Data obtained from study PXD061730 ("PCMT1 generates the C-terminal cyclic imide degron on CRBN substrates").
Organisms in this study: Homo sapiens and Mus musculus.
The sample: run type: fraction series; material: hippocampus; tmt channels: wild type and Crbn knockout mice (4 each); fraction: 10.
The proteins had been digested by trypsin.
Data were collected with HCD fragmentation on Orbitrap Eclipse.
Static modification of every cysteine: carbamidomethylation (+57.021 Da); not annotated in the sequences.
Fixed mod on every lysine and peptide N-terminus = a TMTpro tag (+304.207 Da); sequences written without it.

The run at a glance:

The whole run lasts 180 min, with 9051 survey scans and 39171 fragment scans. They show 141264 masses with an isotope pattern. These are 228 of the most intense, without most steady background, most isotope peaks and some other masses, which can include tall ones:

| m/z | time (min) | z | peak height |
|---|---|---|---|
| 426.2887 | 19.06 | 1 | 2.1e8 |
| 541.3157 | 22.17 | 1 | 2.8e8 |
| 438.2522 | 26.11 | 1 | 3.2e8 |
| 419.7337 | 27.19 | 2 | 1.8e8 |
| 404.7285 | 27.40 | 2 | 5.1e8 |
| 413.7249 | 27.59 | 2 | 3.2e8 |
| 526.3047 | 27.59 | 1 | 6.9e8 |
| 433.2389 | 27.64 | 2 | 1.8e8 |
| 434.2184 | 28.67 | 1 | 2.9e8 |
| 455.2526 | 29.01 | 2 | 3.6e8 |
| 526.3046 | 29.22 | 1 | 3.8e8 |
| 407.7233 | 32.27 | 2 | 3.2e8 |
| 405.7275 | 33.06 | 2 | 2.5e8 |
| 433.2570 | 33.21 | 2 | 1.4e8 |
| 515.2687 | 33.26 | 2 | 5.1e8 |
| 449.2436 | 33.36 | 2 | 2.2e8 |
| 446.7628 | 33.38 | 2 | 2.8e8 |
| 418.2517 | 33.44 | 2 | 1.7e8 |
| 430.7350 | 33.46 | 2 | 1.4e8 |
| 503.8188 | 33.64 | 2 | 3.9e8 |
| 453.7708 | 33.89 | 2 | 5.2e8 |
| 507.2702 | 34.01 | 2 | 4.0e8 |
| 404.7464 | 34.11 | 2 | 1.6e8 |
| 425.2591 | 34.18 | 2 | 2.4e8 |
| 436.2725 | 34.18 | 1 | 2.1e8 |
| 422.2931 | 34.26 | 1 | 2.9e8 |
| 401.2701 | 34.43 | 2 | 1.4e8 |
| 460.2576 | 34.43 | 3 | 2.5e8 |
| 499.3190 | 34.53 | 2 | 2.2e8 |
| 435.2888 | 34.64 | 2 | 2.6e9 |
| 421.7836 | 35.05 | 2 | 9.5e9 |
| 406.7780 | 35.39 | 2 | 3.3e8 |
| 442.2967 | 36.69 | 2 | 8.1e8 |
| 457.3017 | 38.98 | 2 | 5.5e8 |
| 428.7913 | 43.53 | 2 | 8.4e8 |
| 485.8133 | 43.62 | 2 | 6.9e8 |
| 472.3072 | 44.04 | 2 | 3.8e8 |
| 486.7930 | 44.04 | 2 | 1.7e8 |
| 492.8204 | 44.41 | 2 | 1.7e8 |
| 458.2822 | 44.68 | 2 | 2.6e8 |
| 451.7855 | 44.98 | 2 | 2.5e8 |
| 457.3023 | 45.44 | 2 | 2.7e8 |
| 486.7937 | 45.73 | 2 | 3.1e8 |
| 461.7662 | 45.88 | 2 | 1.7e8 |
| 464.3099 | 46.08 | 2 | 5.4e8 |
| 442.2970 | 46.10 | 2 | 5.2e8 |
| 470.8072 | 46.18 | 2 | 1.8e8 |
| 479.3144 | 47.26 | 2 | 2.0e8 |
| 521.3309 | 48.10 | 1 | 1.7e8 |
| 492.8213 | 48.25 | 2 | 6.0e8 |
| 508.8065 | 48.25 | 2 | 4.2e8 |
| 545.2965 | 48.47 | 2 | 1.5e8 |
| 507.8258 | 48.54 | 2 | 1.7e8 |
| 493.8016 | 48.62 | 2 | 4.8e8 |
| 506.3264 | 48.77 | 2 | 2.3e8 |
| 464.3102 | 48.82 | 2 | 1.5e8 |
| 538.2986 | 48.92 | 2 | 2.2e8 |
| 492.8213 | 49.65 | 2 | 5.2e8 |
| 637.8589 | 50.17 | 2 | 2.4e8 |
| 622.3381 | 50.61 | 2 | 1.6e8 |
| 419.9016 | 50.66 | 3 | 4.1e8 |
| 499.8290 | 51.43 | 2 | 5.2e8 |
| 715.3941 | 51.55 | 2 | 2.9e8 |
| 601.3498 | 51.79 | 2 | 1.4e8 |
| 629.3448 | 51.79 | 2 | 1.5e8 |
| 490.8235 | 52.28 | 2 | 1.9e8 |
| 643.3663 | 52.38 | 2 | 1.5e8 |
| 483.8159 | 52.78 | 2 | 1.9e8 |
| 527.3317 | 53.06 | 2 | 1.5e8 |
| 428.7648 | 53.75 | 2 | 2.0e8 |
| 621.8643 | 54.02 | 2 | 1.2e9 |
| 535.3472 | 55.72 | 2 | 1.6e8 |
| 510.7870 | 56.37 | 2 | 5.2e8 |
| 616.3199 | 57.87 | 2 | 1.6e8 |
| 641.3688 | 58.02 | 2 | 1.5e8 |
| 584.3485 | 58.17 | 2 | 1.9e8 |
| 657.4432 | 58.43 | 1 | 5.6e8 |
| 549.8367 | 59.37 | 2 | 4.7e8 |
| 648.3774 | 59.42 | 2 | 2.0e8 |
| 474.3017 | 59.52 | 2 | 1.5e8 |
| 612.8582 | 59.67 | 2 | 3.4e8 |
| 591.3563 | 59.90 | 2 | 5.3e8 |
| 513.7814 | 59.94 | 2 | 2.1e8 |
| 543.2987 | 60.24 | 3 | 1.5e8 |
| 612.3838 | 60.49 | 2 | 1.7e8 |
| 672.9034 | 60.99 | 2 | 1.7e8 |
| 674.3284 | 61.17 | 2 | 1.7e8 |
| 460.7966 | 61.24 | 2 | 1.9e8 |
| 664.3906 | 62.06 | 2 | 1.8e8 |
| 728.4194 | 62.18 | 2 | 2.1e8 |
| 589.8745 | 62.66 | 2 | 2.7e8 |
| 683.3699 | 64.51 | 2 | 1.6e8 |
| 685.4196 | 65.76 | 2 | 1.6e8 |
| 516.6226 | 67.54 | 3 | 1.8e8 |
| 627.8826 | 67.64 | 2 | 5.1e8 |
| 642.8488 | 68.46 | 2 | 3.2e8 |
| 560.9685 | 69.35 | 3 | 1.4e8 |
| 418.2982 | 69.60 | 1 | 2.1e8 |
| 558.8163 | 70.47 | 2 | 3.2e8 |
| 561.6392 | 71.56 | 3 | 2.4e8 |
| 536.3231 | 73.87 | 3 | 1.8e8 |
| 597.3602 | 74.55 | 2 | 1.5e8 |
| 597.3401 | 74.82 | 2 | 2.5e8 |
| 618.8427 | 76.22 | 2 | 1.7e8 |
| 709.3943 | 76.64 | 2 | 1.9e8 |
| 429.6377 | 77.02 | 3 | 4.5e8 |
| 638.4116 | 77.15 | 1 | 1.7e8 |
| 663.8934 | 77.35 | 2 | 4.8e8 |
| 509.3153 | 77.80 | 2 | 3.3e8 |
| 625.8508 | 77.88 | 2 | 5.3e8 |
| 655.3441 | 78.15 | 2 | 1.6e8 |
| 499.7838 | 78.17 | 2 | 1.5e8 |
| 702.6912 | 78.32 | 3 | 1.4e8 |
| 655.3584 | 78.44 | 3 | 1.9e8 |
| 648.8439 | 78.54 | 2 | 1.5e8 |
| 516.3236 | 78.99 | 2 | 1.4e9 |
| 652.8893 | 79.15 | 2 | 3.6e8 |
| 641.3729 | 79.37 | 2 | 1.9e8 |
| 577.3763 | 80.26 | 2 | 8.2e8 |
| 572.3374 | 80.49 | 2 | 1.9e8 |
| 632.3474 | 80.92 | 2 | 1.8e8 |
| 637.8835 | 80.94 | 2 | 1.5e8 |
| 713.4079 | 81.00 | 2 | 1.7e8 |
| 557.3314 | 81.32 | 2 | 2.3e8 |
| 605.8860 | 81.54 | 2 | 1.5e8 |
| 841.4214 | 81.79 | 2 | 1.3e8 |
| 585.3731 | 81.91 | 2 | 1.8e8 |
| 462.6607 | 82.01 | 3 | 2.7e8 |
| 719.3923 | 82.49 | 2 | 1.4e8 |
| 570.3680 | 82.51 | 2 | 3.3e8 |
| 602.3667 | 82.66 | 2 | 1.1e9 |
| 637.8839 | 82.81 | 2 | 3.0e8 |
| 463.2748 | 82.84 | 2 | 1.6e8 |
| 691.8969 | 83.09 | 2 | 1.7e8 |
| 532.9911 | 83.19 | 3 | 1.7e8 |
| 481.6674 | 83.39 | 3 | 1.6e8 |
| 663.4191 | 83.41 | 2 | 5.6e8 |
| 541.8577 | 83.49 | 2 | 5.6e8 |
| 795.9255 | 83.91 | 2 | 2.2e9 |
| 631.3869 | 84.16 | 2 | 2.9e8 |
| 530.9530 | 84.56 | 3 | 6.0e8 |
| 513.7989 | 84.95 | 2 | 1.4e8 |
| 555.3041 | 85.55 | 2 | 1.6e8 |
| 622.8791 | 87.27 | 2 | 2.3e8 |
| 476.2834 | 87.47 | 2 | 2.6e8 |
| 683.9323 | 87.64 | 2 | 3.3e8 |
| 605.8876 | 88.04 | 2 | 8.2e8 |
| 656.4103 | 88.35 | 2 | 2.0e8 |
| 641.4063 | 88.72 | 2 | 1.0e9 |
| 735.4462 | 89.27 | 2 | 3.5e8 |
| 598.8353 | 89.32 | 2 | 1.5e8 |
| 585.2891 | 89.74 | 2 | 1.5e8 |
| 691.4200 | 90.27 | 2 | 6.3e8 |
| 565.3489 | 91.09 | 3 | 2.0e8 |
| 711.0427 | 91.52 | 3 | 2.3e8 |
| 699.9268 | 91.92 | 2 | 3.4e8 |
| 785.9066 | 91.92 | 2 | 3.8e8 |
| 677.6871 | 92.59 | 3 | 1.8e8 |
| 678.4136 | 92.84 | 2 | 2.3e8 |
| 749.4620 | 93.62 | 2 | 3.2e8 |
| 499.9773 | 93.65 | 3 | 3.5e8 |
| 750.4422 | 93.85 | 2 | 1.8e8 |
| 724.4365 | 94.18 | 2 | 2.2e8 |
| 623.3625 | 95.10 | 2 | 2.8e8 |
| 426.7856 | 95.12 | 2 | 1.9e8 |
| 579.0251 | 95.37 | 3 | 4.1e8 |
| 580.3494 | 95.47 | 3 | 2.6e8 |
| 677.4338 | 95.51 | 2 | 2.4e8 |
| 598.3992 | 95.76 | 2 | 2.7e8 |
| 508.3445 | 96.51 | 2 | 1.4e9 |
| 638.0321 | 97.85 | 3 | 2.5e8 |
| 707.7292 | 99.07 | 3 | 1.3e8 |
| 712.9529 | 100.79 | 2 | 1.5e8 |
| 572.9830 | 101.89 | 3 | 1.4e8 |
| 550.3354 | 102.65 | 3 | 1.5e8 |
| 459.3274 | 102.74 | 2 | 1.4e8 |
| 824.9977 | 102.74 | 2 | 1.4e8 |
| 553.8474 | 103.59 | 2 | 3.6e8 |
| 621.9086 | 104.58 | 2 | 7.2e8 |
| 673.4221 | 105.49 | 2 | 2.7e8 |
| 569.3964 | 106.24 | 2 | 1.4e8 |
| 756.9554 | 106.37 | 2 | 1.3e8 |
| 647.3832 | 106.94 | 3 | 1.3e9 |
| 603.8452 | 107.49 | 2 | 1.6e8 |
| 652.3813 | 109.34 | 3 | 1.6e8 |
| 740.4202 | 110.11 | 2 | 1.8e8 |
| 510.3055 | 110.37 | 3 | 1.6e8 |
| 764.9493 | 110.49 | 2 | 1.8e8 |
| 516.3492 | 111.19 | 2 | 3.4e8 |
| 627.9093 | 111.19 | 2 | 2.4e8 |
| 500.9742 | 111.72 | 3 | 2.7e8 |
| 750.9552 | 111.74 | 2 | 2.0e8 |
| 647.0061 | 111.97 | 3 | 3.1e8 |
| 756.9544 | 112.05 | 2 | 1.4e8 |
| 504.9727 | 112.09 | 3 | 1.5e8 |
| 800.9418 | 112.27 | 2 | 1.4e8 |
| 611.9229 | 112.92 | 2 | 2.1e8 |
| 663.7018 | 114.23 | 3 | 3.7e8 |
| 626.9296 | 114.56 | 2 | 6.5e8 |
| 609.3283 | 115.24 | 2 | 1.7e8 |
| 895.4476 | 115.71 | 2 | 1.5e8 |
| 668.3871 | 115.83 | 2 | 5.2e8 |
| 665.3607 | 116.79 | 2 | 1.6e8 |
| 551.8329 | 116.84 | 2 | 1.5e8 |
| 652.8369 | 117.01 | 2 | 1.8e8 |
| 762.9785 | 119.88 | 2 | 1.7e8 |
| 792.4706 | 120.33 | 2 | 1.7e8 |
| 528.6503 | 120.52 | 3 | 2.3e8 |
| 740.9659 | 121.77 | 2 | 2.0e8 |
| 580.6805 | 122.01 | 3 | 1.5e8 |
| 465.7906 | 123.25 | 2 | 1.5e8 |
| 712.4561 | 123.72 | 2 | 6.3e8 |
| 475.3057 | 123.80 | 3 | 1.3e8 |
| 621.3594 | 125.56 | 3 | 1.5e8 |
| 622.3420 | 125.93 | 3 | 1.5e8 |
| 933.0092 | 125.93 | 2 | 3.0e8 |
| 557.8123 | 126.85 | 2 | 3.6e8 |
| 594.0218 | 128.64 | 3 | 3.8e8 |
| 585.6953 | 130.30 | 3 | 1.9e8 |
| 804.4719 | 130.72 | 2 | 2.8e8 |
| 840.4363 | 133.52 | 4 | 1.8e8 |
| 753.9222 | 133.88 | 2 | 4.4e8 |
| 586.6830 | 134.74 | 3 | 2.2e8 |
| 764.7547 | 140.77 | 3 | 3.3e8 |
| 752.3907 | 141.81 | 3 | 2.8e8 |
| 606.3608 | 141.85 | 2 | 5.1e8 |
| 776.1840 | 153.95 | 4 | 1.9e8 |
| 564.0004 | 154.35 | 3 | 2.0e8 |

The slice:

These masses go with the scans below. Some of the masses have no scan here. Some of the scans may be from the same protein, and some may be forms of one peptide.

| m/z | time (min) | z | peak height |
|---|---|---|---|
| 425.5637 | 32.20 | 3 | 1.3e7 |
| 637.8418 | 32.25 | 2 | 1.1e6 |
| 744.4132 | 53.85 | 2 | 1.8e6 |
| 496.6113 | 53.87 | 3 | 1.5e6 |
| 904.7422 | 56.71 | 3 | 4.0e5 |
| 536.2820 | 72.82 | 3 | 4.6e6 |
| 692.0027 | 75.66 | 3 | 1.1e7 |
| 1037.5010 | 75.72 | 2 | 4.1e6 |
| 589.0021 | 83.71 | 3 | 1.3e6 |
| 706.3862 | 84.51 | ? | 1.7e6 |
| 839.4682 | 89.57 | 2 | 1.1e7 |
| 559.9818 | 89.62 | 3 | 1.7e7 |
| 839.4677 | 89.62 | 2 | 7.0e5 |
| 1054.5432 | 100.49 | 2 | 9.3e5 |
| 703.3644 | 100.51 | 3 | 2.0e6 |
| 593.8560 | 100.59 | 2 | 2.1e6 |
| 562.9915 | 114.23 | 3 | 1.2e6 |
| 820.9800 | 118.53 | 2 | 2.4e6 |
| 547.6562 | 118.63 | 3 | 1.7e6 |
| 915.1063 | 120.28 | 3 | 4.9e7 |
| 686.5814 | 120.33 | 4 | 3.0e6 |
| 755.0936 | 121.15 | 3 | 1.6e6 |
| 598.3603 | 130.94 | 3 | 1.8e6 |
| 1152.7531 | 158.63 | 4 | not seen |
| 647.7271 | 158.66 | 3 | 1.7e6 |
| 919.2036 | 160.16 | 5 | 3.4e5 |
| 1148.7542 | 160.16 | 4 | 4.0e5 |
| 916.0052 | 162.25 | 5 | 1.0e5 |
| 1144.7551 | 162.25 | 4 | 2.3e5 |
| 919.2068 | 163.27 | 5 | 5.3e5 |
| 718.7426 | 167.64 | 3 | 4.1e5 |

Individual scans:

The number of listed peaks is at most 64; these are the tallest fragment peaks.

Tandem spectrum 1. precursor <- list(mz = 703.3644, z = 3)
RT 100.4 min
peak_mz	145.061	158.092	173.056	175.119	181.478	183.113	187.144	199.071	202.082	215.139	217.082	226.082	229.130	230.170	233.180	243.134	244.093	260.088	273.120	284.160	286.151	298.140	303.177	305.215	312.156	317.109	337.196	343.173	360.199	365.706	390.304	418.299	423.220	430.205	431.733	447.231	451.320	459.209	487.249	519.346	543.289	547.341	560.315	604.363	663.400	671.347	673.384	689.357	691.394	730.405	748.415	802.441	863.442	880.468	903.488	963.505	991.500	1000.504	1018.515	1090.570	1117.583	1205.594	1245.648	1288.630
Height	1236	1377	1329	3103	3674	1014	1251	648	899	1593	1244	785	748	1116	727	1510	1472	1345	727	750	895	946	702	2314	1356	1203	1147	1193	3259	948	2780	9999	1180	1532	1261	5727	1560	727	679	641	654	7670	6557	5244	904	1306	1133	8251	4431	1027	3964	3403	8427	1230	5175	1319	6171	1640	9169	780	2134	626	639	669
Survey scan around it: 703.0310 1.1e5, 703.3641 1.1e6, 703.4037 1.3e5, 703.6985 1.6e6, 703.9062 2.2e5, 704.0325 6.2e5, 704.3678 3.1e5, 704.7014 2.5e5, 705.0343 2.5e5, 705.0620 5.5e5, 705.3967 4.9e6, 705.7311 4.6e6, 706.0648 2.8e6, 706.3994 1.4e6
Peptide: IEGSGDQVDTLELSGGAR - 99%
Identified fragments: b1 (418.299); y10 (1018.515); b6 (863.442); y7 (689.357); b2 (547.341); y6 (560.315); b7 (991.500); y5 (447.231); b3 (604.363); y9 (903.488); b4 (691.394); b5 (748.415); y8 (802.441); y4 (360.199); y1 (175.119); a1 (390.304); cleaved tag (305.215); y11 (1117.583); y10-H2O (1000.504); internal TL (215.139); y5-NH3 (430.205); internal LE (243.134); internal DQ (244.093); y1-NH3 (158.092); internal SGD (260.088); internal GD (173.056); a7 (963.505); y7-H2O (671.347); internal TL-CO (187.144); internal DT (217.082); internal GS (145.061); internal GSGD (317.109); y4-NH3 (343.173); b4-H2O (673.384); b5-H2O (730.405); a4 (663.400); internal GSG (202.082); y3-NH3 (286.151); b8 (1090.570); y2-NH3 (229.130); internal DTLE (459.209); internal SGGA (273.120); y3 (303.177); b10-H2O (1288.630); y6-NH3 (543.289); internal DT-H2O (199.071); a2 (519.346); y12 (1245.648); b9 (1205.594)

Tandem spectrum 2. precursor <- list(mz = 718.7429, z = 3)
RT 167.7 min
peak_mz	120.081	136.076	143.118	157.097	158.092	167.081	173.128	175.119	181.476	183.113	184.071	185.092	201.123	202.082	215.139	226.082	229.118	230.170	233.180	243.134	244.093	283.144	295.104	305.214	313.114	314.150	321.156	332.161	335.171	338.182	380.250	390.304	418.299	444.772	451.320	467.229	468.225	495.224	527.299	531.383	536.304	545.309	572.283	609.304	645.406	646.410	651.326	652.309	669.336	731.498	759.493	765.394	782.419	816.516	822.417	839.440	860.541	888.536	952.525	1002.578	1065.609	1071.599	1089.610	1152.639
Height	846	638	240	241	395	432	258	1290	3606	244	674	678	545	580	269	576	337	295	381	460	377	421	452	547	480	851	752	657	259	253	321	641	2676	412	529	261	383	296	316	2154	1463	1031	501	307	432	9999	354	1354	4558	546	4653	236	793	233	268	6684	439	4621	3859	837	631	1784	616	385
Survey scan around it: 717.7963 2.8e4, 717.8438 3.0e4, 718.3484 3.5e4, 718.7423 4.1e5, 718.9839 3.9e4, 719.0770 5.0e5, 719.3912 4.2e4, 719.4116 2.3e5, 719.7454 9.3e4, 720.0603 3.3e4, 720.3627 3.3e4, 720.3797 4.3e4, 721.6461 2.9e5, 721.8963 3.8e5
Peptide: LLDLENSLLGLPSFYR - 99%
Identified fragments: b3 (646.410); y7 (839.440); b4 (759.493); b5 (888.536); y5 (669.336); y8 (952.525); b1 (418.299); b2 (531.383); b7-H2O (1071.599); y5-NH3 (652.309); y1 (175.119); internal PSF-H2O (314.150); immonium F (120.081); b6 (1002.578); y6 (782.419); y2-NH3 (321.156); internal PS (185.092); internal NS-H2O (184.071); internal PSF (332.161); a1 (390.304); immonium Y (136.076); y9 (1065.609); b7 (1089.610); internal NS (202.082); internal EN-H2O (226.082); cleaved tag (305.214); a4 (731.498); internal SL (201.123); y4 (572.283); internal LE (243.134); a5 (860.541); internal PS-H2O (167.081); y1-NH3 (158.092); y10 (1152.639); y3-NH3 (468.225); internal EN (244.093); y5-H2O (651.326); internal LD (229.118); internal PSFY (495.224); internal LE-CO (215.139); y7-NH3 (822.417); y5++ (335.171); internal SL-CO (173.128); y2 (338.182); internal SL-H2O (183.113); internal PS-CO (157.097); y6-NH3 (765.394)

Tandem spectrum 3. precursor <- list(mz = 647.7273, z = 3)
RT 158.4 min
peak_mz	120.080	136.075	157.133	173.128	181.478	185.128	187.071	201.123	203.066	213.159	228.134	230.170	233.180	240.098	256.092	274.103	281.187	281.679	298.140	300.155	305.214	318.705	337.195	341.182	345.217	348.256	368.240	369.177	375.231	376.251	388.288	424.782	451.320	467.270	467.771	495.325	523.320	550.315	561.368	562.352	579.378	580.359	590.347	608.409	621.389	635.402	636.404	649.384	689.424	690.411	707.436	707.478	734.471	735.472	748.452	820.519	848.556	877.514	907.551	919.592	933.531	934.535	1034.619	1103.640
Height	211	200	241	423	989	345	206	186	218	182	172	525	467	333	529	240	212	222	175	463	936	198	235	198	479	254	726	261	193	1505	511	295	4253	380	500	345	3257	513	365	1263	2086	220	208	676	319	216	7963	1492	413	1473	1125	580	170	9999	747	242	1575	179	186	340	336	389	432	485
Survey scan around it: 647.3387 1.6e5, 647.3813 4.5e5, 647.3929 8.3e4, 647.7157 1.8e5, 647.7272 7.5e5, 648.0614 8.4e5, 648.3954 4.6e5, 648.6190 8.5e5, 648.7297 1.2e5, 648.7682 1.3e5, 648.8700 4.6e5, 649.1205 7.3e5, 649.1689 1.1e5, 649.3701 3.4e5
Peptide: AFLVIADSLQQK - 99%
Identified fragments: b4 (735.472); b3 (636.404); y1 (451.320); b2 (523.320); y2 (579.378); b5 (848.556); b1 (376.251); y3-NH3 (690.411); y2-NH3 (562.352); y3 (707.436); cleaved tag (305.214); a3 (608.409); a4 (707.478); internal ADS-H2O (256.092); b8-H2O (1103.640); internal IAD (300.155); b7 (1034.619); internal SL-CO (173.128); y3-H2O (689.424); y2-H2O (561.368); internal IA (185.128); a2 (495.325); b6 (919.592); a1 (348.256); y4 (820.519); internal IA-CO (157.133); internal ADS (274.103); y2-NH3++ (281.679); internal DS (203.066); immonium F (120.080); internal AD (187.071); internal SL (201.123); y5 (907.551); internal LV (213.159)
Likely also present: TSGVVQGVASVAEK (3+, m/z 647.38): b3 (550.315); y2 (580.359); b4 (649.384); b5 (748.452); b7 (933.531)

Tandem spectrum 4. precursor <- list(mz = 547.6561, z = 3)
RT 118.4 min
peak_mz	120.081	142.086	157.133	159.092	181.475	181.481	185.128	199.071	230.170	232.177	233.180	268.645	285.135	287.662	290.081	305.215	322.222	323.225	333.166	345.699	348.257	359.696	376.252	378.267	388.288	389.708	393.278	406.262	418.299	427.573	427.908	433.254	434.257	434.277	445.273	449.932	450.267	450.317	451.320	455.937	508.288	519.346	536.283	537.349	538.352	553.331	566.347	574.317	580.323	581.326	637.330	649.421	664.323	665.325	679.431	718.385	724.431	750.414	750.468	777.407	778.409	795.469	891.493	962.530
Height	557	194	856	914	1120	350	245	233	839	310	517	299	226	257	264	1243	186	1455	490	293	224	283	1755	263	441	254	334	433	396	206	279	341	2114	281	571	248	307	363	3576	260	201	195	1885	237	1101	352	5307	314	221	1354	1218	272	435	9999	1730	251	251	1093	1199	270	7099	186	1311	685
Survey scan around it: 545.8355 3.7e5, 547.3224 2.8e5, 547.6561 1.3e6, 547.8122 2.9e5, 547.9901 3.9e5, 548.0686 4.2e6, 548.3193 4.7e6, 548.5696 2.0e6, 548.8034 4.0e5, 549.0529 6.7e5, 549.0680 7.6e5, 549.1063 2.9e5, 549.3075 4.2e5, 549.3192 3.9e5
Peptide: ACELLAIDK - 99%
Identified fragments: b3 (665.325); b4 (778.409); y2 (566.347); y1 (451.320); b2 (536.283); b1 (376.252); y3 (679.431); b5 (891.493); cleaved tag (305.215); a3 (637.330); y4 (750.468); a4 (750.414); internal LA-CO (157.133); b6 (962.530); internal CE (290.081); internal LA (185.128); a1 (348.257); a2 (508.288)

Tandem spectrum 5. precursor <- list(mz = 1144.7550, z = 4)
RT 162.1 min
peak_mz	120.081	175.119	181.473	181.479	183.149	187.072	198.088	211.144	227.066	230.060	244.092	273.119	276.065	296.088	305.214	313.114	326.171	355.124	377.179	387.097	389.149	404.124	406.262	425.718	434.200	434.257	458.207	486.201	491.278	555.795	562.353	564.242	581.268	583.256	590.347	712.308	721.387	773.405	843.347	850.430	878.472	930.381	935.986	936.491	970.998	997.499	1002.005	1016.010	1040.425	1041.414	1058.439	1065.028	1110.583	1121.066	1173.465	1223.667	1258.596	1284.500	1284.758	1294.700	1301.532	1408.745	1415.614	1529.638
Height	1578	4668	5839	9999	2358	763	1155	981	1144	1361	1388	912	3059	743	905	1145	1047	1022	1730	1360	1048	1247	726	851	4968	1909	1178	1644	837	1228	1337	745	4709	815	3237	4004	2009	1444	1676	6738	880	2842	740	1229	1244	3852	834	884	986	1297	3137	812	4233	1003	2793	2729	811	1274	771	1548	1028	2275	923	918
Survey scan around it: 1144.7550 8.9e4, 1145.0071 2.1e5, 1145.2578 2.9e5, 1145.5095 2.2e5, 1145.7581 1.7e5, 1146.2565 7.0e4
Peptide: EGVMEFLLANHPLDCPICDQGGECDLQDQSMMFGSDR - 99%
Identified fragments: b5 (850.430); y4 (434.200); y5 (581.268); y1 (175.119); b7 (1110.583); y6 (712.308); b6 (997.499); b3 (590.347); y9 (1058.439); internal DC (276.065); y8 (930.381); y10 (1173.465); b8 (1223.667); internal PL-CO (183.149); b10 (1408.745); b4 (721.387); b1 (434.257); y3 (377.179); y7 (843.347); internal PLDC (486.201); immonium F (120.081); b9 (1294.700); b11++ (773.405); internal DQ (244.092); a3 (562.353); y9-NH3 (1041.414); y11-NH3 (1284.500); internal CDQ (404.124); b14++ isotope (936.491); internal LDC (389.149); internal PLD (326.171); y11 (1301.532); b17++ (1121.066); y9-H2O (1040.425); internal PL (211.144); y13 (1529.638); y2-NH3 (273.119); cleaved tag (305.214); b15++ (1016.010); b13++ (878.472); b2 (491.278); internal PLDCP (583.256); b19++ (1258.596); internal GE (187.072); y5-NH3 (564.242); b14++ (935.986); a1 (406.262)

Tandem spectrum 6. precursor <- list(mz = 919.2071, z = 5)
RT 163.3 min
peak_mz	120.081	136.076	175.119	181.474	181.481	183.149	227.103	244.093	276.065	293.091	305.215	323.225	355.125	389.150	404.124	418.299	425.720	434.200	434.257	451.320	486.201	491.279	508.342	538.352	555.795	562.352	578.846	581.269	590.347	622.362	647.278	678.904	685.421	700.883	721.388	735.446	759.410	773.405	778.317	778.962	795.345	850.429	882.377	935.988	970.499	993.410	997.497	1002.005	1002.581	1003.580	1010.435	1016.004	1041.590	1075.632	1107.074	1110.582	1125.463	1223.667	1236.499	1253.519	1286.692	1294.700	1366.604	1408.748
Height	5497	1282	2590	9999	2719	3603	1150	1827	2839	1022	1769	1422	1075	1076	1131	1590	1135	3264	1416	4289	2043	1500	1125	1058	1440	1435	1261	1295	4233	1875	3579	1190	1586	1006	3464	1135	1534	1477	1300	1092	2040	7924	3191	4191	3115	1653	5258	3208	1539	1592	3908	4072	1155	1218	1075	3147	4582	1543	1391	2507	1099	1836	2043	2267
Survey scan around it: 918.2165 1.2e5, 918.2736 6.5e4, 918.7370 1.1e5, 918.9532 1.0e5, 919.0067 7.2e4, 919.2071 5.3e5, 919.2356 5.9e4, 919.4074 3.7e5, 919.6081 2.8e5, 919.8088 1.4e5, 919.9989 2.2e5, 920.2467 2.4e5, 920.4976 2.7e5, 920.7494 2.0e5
Peptide: EGVMEFLLANHPLDCPICDQGGECDLQDQSM(ox)MFGSDR - 45% / EGVMEFLLANHPLDCPICDQGGECDLQDQSMM(ox)FGSDR - 40%
Identified fragments (top candidate): b5 (850.429); immonium F (120.081); b6 (997.497); y10-CH4SO (1125.463); b3 (590.347); b14++ (935.988); b15++ (1016.004); y9-CH4SO (1010.435); b4 (721.388); y4 (434.200); y8-CH4SO (882.377); b7 (1110.582); y1 (175.119); y11-CH4SO (1253.519); b10 (1408.748); internal PLDC (486.201); y12-CH4SO (1366.604); y7-CH4SO (795.345); b9 (1294.700); internal GGE (244.093); cleaved tag (305.215); b8 (1223.667); b2 (491.279); b11++ (773.405); a3 (562.352); b1 (434.257); y5 (581.269); internal CDQ (404.124); internal LDC (389.150)

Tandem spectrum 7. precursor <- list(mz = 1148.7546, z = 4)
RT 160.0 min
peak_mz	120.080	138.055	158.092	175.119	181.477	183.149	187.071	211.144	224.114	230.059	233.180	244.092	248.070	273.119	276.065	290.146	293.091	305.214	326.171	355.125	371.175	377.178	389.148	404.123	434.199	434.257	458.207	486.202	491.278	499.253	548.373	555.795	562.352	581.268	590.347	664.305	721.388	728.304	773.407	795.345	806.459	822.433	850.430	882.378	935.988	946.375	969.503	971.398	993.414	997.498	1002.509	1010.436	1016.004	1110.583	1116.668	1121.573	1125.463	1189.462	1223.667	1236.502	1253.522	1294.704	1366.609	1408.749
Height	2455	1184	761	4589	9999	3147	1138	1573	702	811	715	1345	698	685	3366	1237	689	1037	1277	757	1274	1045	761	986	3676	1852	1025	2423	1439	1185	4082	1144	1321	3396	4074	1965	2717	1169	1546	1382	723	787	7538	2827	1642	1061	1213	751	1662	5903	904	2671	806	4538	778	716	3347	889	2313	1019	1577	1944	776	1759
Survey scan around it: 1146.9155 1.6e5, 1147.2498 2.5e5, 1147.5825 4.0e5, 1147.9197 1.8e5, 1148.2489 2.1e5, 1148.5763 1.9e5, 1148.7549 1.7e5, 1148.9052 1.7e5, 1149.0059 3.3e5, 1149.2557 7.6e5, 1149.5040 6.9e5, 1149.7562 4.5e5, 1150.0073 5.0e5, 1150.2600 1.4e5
Against scan 5, the neutral mass is about 16.00 Da heavier. Recurring here: that scan's b10, b11++, b14++, b15++, y1, y3, y4 and y5. Shifted by that mass: that scan's y6 to 728.304, y8 to 946.375, y10 to 1189.462.
Peptide: EGVMEFLLANHPLDCPICDQGGECDLQDQSMM(ox)FGSDR - 90% / EGVMEFLLANHPLDCPICDQGGECDLQDQSM(ox)MFGSDR - 5%
Identified fragments (top candidate): b5 (850.430); b6 (997.498); y1 (175.119); b7 (1110.583); b3 (590.347); y4 (434.199); y5 (581.268); internal DC (276.065); y10-CH4SO (1125.463); internal PL-CO (183.149); y8-CH4SO (882.378); b4 (721.388); y9-CH4SO (1010.436); immonium F (120.080); internal PLDC (486.202); b8 (1223.667); y6-CH4SO (664.305); b9 (1294.704); b1 (434.257); b10 (1408.749); b14++ (935.988); y11-CH4SO (1253.522); internal PL (211.144); b11++ (773.407); b2 (491.278); y7-CH4SO (795.345); internal DQ (244.092); a3 (562.352); internal PLD (326.171); internal CPI (371.175); y2 (290.146); a6 (969.503); y6 (728.304); internal GE (187.071); y8 (946.375); y3 (377.178); cleaved tag (305.214); internal CDQ (404.123); y10 (1189.462); b15++ (1016.004); a5 (822.433); y12-CH4SO (1366.609); y1-NH3 (158.092); internal LDC (389.148); internal DC-CO (248.070); y2-NH3 (273.119)

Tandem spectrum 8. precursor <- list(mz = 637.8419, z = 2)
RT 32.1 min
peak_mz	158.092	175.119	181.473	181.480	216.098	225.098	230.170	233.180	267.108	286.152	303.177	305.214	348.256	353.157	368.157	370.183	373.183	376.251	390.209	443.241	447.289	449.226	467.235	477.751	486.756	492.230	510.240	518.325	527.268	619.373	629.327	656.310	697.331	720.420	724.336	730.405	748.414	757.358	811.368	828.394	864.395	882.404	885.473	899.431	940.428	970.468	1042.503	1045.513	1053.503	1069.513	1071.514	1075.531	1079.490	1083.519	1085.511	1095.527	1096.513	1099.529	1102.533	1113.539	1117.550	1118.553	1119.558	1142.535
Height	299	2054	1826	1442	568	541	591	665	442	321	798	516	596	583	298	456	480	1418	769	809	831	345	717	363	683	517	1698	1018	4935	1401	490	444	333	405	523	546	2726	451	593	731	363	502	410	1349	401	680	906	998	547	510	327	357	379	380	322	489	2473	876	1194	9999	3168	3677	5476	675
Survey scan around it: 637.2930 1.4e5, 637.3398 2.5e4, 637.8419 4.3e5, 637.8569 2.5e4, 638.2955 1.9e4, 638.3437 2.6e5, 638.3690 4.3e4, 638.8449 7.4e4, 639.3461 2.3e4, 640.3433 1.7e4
Peptide: AAATEHSQR - 99%
Identified fragments: y4 (527.268); b5 (748.414); y1 (175.119); y4-NH3 (510.240); b1 (376.251); b4 (619.373); y8 (899.431); b3 (518.325); b2 (447.289); b6++ (443.241); y2 (303.177); y3 (390.209); y7 (828.394); b7++ (486.756); a1 (348.256); y7-NH3 (811.368); internal HSQ (353.157); b5-H2O (730.405); cleaved tag (305.214); y8-NH3 (882.404); p-NH3++ (629.327); y3-NH3 (373.183); y6 (757.358); y5 (656.310); b6 (885.473); a5 (720.420); b7-H2O++ (477.751); y2-NH3 (286.152); y1-NH3 (158.092); internal TEH (368.157)

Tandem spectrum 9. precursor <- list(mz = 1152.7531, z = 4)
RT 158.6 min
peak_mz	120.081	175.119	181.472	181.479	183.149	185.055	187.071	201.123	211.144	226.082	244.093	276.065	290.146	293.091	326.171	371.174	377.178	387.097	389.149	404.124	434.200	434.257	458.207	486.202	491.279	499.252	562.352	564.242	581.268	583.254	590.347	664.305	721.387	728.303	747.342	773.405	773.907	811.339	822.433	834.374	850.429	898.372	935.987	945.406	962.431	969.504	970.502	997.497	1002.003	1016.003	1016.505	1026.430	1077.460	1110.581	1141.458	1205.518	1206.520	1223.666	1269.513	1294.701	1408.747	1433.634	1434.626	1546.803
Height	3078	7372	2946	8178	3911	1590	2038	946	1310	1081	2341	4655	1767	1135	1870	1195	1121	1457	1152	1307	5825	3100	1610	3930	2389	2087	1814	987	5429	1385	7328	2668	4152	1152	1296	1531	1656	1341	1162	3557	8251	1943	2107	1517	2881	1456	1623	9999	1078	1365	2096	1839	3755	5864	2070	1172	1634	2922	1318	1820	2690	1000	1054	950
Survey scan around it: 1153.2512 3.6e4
Relative to scan 7, this peptide measures about 15.99 Da heavier. The peaks in common include that scan's b14++, b15++, y1, y2, y3, y4, y5 and y6.
Peptide: EGVMEFLLANHPLDCPICDQGGECDLQDQSM(ox)M(ox)FGSDR - 99%
Identified fragments: b6 (997.497); b5 (850.429); y1 (175.119); b3 (590.347); b7 (1110.581); y4 (434.200); y5 (581.268); internal DC (276.065); b4 (721.387); internal PLDC (486.202); internal PL-CO (183.149); b1 (434.257); immonium F (120.081); b8 (1223.666); b10 (1408.747); y6-CH4SO (664.305); b2 (491.279); internal DQ (244.093); b14++ (935.987); b15++ isotope (1016.505); y10-CH4SO (1141.458); internal GE (187.071); y8-CH4SO (898.372); internal PLD (326.171); y9-CH4SO (1026.430); b9 (1294.701); a3 (562.352); y2 (290.146); b11++ isotope (773.907); a6 isotope (970.502); b11++ (773.405); a6 (969.504); internal PLDCP (583.254); b15++ (1016.003); y7-CH4SO (811.339); y11-CH4SO (1269.513); internal PL (211.144); internal CDQ (404.124); internal CPI (371.174); a5 (822.433); y6 (728.303); internal LDC (389.149); y3 (377.178); y5-NH3 (564.242)

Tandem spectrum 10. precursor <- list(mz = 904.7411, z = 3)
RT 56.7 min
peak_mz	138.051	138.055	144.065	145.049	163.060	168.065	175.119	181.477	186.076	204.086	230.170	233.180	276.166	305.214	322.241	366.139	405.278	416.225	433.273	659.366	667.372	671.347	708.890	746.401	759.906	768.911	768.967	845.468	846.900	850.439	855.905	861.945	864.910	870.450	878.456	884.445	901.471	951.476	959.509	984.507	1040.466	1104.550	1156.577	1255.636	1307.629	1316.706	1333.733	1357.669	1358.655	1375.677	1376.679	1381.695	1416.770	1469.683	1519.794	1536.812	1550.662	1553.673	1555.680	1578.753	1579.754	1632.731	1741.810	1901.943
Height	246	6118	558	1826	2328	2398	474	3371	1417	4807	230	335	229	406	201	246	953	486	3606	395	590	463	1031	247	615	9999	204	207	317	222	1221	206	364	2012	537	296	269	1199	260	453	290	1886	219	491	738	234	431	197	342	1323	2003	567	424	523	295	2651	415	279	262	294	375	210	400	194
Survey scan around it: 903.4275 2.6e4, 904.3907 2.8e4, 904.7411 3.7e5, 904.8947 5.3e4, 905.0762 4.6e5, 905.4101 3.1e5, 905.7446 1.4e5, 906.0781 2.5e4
Peptide: QPESVN(HexNAc2Hex6)VTR - 90%
Identified fragments: Y1++ (768.911); HexNAc fragment oxonium (138.055); HexNAc oxonium (204.086); b1 (433.273); Y1 (1536.812); HexNAc-2H2O oxonium (168.065); Y2++ (870.450); HexNAc-H2O oxonium (186.076); Y3++ (951.476); a1 (405.278); Y0++ (667.372); HexNAc fragment oxonium (144.065); y1 (175.119); Y0 (1333.733); cleaved tag (305.214); b3 (659.366); y8-NH3 (884.445); y8 (901.471); b6 (959.509); b4 (746.401); HexHexNAc oxonium (366.139); y2 (276.166); b5 (845.468); Y3 (1901.943)

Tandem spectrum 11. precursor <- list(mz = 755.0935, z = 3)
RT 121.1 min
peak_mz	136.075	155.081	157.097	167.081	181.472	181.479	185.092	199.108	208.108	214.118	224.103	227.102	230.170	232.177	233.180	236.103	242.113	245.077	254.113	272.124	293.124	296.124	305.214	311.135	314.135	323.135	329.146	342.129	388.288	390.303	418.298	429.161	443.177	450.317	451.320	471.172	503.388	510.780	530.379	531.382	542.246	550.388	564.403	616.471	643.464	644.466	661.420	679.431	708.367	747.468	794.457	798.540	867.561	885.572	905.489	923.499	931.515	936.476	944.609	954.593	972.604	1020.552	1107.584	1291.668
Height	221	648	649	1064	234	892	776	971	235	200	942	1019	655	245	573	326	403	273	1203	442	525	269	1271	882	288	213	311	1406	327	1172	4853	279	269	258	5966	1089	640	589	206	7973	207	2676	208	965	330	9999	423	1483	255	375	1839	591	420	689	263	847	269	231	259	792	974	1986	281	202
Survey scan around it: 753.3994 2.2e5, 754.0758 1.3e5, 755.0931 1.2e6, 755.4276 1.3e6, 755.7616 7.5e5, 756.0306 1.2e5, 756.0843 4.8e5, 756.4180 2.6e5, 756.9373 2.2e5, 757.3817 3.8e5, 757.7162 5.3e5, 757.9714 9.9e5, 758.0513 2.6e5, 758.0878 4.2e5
Peptide: LLLPGSSPSSPEDEVK - 99%
Identified fragments: b3 (644.466); b2 (531.382); y1 (451.320); b1 (418.298); y2 (550.388); y6 (1020.552); y4 (794.457); y3 (679.431); internal PED (342.129); cleaved tag (305.214); internal SSP-H2O (254.113); a1 (390.303); internal PEDE (471.172); internal SP-H2O (167.081); internal PE (227.102); b7 (972.604); internal PE-CO (199.108); a3 (616.471); internal PGS-H2O (224.103); y5 (923.499); b7-H2O (954.593); internal SP (185.092); b6 (885.572); internal SP-CO (157.097); internal PG (155.081); a2 (503.388); b5 (798.540); y6++ (510.780); internal SSP (272.124); y3-H2O (661.420); b6-H2O (867.561); internal PGS (242.113); internal PGSS (329.146); internal SPE (314.135); y7 (1107.584); internal SPED (429.161); internal ED (245.077); internal SPE-H2O (296.124); y5-H2O (905.489); a7 (944.609); y9 (1291.668)

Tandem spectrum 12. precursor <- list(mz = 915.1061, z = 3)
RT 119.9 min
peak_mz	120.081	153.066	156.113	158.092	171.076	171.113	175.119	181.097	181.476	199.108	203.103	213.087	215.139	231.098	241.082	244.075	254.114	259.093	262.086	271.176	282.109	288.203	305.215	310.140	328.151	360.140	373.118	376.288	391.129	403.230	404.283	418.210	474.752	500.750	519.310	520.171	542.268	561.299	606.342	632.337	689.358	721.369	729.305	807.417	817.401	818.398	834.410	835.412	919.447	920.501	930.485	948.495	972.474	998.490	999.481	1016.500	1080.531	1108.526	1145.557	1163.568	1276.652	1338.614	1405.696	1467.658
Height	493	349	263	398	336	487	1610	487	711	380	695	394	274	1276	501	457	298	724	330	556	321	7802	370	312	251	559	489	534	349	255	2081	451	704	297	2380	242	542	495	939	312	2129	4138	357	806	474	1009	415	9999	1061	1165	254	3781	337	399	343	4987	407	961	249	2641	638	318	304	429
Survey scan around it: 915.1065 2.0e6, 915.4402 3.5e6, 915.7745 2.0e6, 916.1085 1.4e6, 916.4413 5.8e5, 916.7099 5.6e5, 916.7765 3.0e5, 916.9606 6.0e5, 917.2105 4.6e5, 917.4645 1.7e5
Peptide: VDSDNLCTEEIFPTEGAGTDLR - 99%
Identified fragments: b5 (835.412); y2 (288.203); y10 (1016.500); b4 (721.369); b6 (948.495); y11 (1163.568); b2 (519.310); y7 (689.358); b1 (404.283); y1 (175.119); internal TE (231.098); a6 (920.501); y9 (919.447); y8 (818.398); b7 (1108.526); b3 (606.342); a5 (807.417); internal EE (259.093); internal TE-CO (203.103); y12 (1276.652); internal TEE (360.140); y2-NH3 (271.176); a1 (376.288); internal EE-H2O (241.082); y5 (561.299); immonium F (120.081); internal CTE-H2O (373.118); internal PT-CO (171.113); internal PT-H2O (181.097); b5-H2O (817.401); internal CT-H2O (244.075); b10 (1467.658); a7 (1080.531); y10-H2O (998.490); y1-NH3 (158.092); internal TE-H2O (213.087); internal PT (199.108); cleaved tag (305.215); internal CTE (391.129); y10-NH3 (999.481); internal CT (262.086); b9 (1338.614); internal PTE-H2O (310.140); y6 (632.337); y13 (1405.696); y3 (403.230); b6-H2O (930.485); internal PTE (328.151); y11-H2O (1145.557); internal CTEE (520.171)

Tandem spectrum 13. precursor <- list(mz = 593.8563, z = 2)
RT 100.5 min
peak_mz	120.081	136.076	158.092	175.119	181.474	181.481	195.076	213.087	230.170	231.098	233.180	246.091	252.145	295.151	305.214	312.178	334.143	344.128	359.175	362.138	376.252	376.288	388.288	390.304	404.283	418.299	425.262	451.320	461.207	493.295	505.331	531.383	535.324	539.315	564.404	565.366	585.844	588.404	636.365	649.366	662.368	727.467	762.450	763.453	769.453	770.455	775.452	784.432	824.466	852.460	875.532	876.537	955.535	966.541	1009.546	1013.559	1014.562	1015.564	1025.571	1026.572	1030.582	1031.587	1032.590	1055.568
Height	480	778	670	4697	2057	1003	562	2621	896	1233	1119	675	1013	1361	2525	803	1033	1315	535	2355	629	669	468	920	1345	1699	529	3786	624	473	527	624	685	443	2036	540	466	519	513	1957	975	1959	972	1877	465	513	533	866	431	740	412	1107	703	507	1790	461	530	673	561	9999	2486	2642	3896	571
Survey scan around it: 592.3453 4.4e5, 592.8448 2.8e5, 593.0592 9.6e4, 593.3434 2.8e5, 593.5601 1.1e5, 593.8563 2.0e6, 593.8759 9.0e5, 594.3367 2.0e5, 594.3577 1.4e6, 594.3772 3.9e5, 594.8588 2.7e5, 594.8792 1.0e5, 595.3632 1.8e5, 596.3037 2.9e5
Peptide: VMNILHR - 99%
Identified fragments: y1 (175.119); cleaved tag (305.214); b3 (649.366); y2-NH3 (295.151); b1 (404.283); b4 (762.450); y2 (312.178); b2 (535.324); y1-NH3 (158.092); a1 (376.288); y3 (425.262); b5 (875.532)

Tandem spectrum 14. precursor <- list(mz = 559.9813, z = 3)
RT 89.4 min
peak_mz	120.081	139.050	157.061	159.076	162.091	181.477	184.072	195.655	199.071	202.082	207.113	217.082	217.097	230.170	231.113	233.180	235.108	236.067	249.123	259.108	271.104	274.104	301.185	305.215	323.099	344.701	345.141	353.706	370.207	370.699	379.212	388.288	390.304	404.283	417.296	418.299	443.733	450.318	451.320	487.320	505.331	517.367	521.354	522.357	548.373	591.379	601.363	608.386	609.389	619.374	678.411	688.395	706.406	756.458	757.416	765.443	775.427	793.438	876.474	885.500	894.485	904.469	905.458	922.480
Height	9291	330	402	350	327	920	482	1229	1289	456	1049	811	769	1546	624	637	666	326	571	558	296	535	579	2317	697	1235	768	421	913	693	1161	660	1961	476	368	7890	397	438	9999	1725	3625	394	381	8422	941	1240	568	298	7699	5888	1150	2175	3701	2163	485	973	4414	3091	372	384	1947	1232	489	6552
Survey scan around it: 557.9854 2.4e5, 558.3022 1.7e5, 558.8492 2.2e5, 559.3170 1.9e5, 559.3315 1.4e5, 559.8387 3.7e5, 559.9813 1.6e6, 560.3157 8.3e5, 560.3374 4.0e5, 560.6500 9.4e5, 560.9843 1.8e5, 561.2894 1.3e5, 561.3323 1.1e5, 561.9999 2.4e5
Peptide: ISNSSEFSAK - 99%
Identified fragments: y1 (451.320); immonium F (120.081); y2 (522.357); b1 (418.299); y3 (609.389); b6 (922.480); b3 (619.374); b5-H2O (775.427); b4 (706.406); b2 (505.331); b5 (793.438); cleaved tag (305.215); b4-H2O (688.395); y4 (756.458); a1 (390.304); a6 (894.485); b2-H2O (487.320); internal SE-H2O (199.071); a3 (591.379); b6-H2O (904.469); a4 (678.411); internal FS-CO (207.113); a5 (765.443); internal SE (217.082); internal FS-H2O (217.097); internal FS (235.108); b3-H2O (601.363); b6-NH3 (905.458); internal SN-H2O (184.072); internal SN (202.082); y5 (885.500); internal SA (159.076)

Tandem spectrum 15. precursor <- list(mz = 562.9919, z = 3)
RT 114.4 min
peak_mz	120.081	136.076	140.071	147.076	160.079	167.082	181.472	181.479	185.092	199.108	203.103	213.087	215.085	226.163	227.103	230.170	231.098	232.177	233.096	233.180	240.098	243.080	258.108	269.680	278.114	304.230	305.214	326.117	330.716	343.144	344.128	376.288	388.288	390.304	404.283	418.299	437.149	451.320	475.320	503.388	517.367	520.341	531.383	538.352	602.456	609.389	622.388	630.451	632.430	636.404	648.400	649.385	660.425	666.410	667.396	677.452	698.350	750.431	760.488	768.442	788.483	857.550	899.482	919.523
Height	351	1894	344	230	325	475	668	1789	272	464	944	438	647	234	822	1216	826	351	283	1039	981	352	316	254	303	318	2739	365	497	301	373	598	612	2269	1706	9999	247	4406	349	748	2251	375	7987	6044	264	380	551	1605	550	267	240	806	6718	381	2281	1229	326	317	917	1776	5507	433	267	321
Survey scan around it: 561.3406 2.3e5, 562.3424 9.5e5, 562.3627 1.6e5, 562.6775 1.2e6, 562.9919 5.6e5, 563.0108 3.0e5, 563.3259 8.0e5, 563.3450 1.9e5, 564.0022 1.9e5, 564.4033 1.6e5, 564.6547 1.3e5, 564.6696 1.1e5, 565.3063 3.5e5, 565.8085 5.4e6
Peptide: LIEQMTESK - 99%
Identified fragments: b1 (418.299); b2 (531.383); b3 (660.425); y2 (538.352); b4 (788.483); y1 (451.320); cleaved tag (305.214); y3 (667.396); a1 (390.304); y4 (768.442); internal EQ-H2O (240.098); internal TE-CO (203.103); a4 (760.488); internal TE (231.098); y3-H2O (649.385); a2 (503.388); internal MT-H2O (215.085); a3 (632.430); internal TE-H2O (213.087); y2-H2O (520.341); b5 (919.523); y4-H2O (750.431); internal EQ (258.108); internal MT (233.096); y5 (899.482); y2++ (269.680); y1++ (226.163)

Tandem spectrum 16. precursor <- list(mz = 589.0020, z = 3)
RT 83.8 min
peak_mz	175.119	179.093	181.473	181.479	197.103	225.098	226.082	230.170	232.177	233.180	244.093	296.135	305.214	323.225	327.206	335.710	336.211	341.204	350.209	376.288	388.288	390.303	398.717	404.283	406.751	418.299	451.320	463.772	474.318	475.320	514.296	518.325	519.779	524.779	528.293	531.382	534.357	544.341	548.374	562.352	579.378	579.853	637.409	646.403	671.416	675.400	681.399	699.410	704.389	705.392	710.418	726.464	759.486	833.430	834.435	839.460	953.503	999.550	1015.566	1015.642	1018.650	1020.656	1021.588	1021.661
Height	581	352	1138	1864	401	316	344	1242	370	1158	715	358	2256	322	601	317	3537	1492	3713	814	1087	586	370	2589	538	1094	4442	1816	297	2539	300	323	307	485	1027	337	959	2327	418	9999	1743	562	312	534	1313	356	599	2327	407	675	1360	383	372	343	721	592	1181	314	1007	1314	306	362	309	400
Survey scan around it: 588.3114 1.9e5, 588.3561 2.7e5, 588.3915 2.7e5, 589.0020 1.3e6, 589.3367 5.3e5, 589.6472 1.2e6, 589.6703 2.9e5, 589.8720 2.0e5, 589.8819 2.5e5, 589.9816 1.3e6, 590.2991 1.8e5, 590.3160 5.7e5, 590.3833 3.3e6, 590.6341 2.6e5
Peptide: VASHINEMQK - 99%
Identified fragments: b3 (562.352); y1 (451.320); b4++ (350.209); b1 (404.283); b2 (475.320); b3-H2O (544.341); b4 (699.410); cleaved tag (305.214); b6++ (463.772); y2 (579.378); b4-H2O++ (341.204); y3 (710.418); a4 (671.416); y5 (953.503); b7++ (528.293); a3 (534.357); a1 (376.288); internal NE (244.093); b4-H2O (681.399); y4 (839.460); b5++ (406.751); internal SH-CO (197.103); internal ASH (296.135); internal NE-H2O (226.082); internal SH (225.098); b7-NH3++ (519.779)

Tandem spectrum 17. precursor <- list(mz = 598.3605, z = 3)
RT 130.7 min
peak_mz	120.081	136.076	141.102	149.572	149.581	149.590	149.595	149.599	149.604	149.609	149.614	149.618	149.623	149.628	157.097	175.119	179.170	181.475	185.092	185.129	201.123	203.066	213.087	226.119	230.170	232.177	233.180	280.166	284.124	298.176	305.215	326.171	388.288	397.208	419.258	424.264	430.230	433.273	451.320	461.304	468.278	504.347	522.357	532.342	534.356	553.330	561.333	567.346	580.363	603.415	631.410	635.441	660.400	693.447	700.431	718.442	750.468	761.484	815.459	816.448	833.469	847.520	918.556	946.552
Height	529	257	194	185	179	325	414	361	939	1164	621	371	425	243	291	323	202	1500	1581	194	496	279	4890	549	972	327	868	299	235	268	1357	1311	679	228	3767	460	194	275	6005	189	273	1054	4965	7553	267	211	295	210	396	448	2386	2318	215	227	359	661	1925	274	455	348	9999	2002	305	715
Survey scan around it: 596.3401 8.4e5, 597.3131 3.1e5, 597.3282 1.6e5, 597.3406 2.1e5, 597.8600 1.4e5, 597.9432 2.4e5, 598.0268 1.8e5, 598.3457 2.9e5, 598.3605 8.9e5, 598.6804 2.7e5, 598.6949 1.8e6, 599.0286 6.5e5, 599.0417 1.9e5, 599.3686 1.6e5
Peptide: NLVSDIPDLAK - 99%
Identified fragments: b5 (833.469); b2 (532.342); y1 (451.320); y2 (522.357); internal PD (213.087); b1 (419.258); b3 (631.410); y3 (635.441); y5 (847.520); y4 (750.468); internal PD-CO (185.092); cleaved tag (305.215); internal DIP (326.171); a2 (504.347); b6 (946.552); b4 (718.442); y5++ (424.264); b5-H2O (815.459); a3 (603.415); b4-H2O (700.431); b5-NH3 (816.448); a6 (918.556); internal SD (203.066); internal PDLA (397.208); internal LA (185.129)

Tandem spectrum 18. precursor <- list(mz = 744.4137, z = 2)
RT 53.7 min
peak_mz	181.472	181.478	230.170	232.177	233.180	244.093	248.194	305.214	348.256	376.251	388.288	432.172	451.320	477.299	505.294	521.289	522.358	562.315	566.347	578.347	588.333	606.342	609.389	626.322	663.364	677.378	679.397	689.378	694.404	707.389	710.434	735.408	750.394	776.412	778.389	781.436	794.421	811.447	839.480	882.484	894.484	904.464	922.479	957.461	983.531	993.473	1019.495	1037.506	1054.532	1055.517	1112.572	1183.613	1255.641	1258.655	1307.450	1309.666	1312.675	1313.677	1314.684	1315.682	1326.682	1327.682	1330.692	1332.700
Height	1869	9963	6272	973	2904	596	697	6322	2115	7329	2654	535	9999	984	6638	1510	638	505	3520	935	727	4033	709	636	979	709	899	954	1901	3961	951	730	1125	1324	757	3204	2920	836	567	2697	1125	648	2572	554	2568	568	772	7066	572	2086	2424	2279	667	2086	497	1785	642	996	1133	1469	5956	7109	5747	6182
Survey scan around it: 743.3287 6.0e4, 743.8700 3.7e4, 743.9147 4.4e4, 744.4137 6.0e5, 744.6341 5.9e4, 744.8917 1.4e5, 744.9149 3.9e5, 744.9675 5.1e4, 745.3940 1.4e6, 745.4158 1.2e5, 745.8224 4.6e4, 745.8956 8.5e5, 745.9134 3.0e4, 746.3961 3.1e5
Peptide: AETTSQDK - 99%
Identified fragments: y1 (451.320); b1 (376.251); b7 (1037.506); b2 (505.294); cleaved tag (305.214); b3 (606.342); b4 (707.389); y2 (566.347); y4 (781.436); b5 (794.421); y5 (882.484); b6 (922.479); y6 (983.531); y7 (1112.572); a1 (348.256); y3 (694.404); b5-H2O (776.412); a6 (894.484); a2 (477.299); b4-H2O (689.378); a3 (578.347); a4 (679.397); b7-H2O (1019.495); p-H2O++ (735.408); b3-H2O (588.333); y3-NH3 (677.378); b6-H2O (904.464); internal QD (244.093); internal TSQD (432.172)

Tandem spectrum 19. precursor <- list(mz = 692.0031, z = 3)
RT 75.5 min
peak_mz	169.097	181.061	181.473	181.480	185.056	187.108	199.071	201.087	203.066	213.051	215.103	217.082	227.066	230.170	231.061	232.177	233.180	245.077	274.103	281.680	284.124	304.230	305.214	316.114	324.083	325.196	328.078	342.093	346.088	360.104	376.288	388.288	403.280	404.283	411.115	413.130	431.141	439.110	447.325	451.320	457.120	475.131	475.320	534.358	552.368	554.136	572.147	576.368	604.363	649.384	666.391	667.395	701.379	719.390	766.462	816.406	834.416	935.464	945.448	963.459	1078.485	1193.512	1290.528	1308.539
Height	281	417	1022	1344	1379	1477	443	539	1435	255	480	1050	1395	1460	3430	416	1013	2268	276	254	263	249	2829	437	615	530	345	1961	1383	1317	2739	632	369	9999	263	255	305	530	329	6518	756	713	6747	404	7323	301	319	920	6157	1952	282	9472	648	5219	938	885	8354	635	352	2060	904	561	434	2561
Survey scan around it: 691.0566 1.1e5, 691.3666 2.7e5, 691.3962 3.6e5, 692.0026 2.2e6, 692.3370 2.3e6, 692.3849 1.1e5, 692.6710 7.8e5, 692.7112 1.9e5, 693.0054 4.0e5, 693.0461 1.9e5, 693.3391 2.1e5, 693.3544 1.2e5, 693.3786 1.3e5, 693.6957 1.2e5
Peptide: VAEDDEDDDVDTK - 99%
Identified fragments: b1 (404.283); y3 (667.395); b5 (834.416); y2 (552.368); b2 (475.320); y1 (451.320); b3 (604.363); b4 (719.390); internal DD (231.061); cleaved tag (305.214); a1 (376.288); b9 (1308.539); internal ED (245.077); b6 (963.459); internal EDD-H2O (342.093); y3-H2O (649.384); internal DV-CO (187.108); internal DD-CO (203.066); internal ED-H2O (227.066); internal DDD (346.088); internal EDD (360.104); internal DT (217.082); y4 (766.462); a3 (576.368); b7 (1078.485); b5-H2O (816.406); internal DDED (475.131); b4-H2O (701.379); a6 (935.464); b8 (1193.512); internal AE (201.087); y3-H2O++ (325.196); internal DV (215.103); internal DT-H2O (199.071); internal AED (316.114); b9-H2O (1290.528); y2-H2O (534.358); b6-H2O (945.448); a2 (447.325); internal AEDD (431.141)

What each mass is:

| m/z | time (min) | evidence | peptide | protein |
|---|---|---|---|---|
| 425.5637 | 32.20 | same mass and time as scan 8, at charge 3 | AAATEHSQR | Psmd3 |
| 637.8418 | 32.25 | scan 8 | AAATEHSQR | Psmd3 |
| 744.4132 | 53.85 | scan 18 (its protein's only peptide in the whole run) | AETTSQDK | Pycard (rests on one peptide) |
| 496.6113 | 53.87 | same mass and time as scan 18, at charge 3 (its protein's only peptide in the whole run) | AETTSQDK | Pycard (rests on one peptide) |
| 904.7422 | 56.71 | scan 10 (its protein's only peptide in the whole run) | QPESVN(HexNAc2Hex6)VTR | Mertk (rests on one peptide) |
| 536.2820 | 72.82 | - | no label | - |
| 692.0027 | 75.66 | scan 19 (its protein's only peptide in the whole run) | VAEDDEDDDVDTK | Ptma (rests on one peptide) |
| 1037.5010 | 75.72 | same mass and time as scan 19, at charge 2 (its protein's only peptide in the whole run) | VAEDDEDDDVDTK | Ptma (rests on one peptide) |
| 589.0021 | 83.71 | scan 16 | VASHINEMQK | Tiam1 (or a close relative) |
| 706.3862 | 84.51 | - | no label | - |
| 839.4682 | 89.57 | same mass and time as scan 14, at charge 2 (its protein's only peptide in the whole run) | ISNSSEFSAK | Psd3 (rests on one peptide) |
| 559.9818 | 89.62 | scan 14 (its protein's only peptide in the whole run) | ISNSSEFSAK | Psd3 (rests on one peptide) |
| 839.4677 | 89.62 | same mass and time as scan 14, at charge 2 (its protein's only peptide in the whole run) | ISNSSEFSAK | Psd3 (rests on one peptide) |
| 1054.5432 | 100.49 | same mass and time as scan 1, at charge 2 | IEGSGDQVDTLELSGGAR | Dnm2 |
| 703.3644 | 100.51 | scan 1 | IEGSGDQVDTLELSGGAR | Dnm2 |
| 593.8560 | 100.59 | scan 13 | VMNILHR | Ndufs1 |
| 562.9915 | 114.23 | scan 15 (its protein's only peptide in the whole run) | LIEQMTESK | Rint1 (rests on one peptide) |
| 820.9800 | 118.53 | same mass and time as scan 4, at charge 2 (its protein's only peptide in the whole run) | ACELLAIDK | Dffa (rests on one peptide) |
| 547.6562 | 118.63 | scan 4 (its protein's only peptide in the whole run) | ACELLAIDK | Dffa (rests on one peptide) |
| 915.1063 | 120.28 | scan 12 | VDSDNLCTEEIFPTEGAGTDLR | Ndufs1 |
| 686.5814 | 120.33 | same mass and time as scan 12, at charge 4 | VDSDNLCTEEIFPTEGAGTDLR | Ndufs1 |
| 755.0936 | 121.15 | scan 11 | LLLPGSSPSSPEDEVK | Fry |
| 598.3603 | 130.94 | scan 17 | NLVSDIPDLAK | Tiam1 |
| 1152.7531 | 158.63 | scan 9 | EGVMEFLLANHPLDCPICDQGGECDLQDQSM(ox)M(ox)FGSDR | Ndufs1 |
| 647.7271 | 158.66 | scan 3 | AFLVIADSLQQK | Fry |
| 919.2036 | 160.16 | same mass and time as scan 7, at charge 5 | EGVMEFLLANHPLDCPICDQGGECDLQDQSMM(ox)FGSDR (site uncertain) | Ndufs1 |
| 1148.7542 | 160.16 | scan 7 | EGVMEFLLANHPLDCPICDQGGECDLQDQSMM(ox)FGSDR (site uncertain) | Ndufs1 |
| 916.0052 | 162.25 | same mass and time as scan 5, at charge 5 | EGVMEFLLANHPLDCPICDQGGECDLQDQSMMFGSDR | Ndufs1 |
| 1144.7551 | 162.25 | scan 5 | EGVMEFLLANHPLDCPICDQGGECDLQDQSMMFGSDR | Ndufs1 |
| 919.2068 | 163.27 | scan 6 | EGVMEFLLANHPLDCPICDQGGECDLQDQSM(ox)MFGSDR (site uncertain) | Ndufs1 |
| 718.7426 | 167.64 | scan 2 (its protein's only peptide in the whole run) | LLDLENSLLGLPSFYR | Pxk (rests on one peptide) |

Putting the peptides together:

- Scans 3 and 11: 2 peptides of Protein furry homolog (Fry, E9Q8I9). These scans cover residues 501-512 and 1374-1389 of its 3020 residues.
- Scans 5, 6, 7, 9, 12 and 13: 3 peptides of NADH-ubiquinone oxidoreductase 75 kDa subunit, mitochondrial (Ndufs1, Q91VD9). These scans cover residues 114-150, 361-382 and 512-518 of its 727 residues.
- Scans 16 and 17: 2 peptides of Rho guanine nucleotide exchange factor TIAM1 (Tiam1, Q60610). These scans cover residues 259-269 and 1227-1236 of its 1591 residues. 1 of the peptides could also come from a close relative.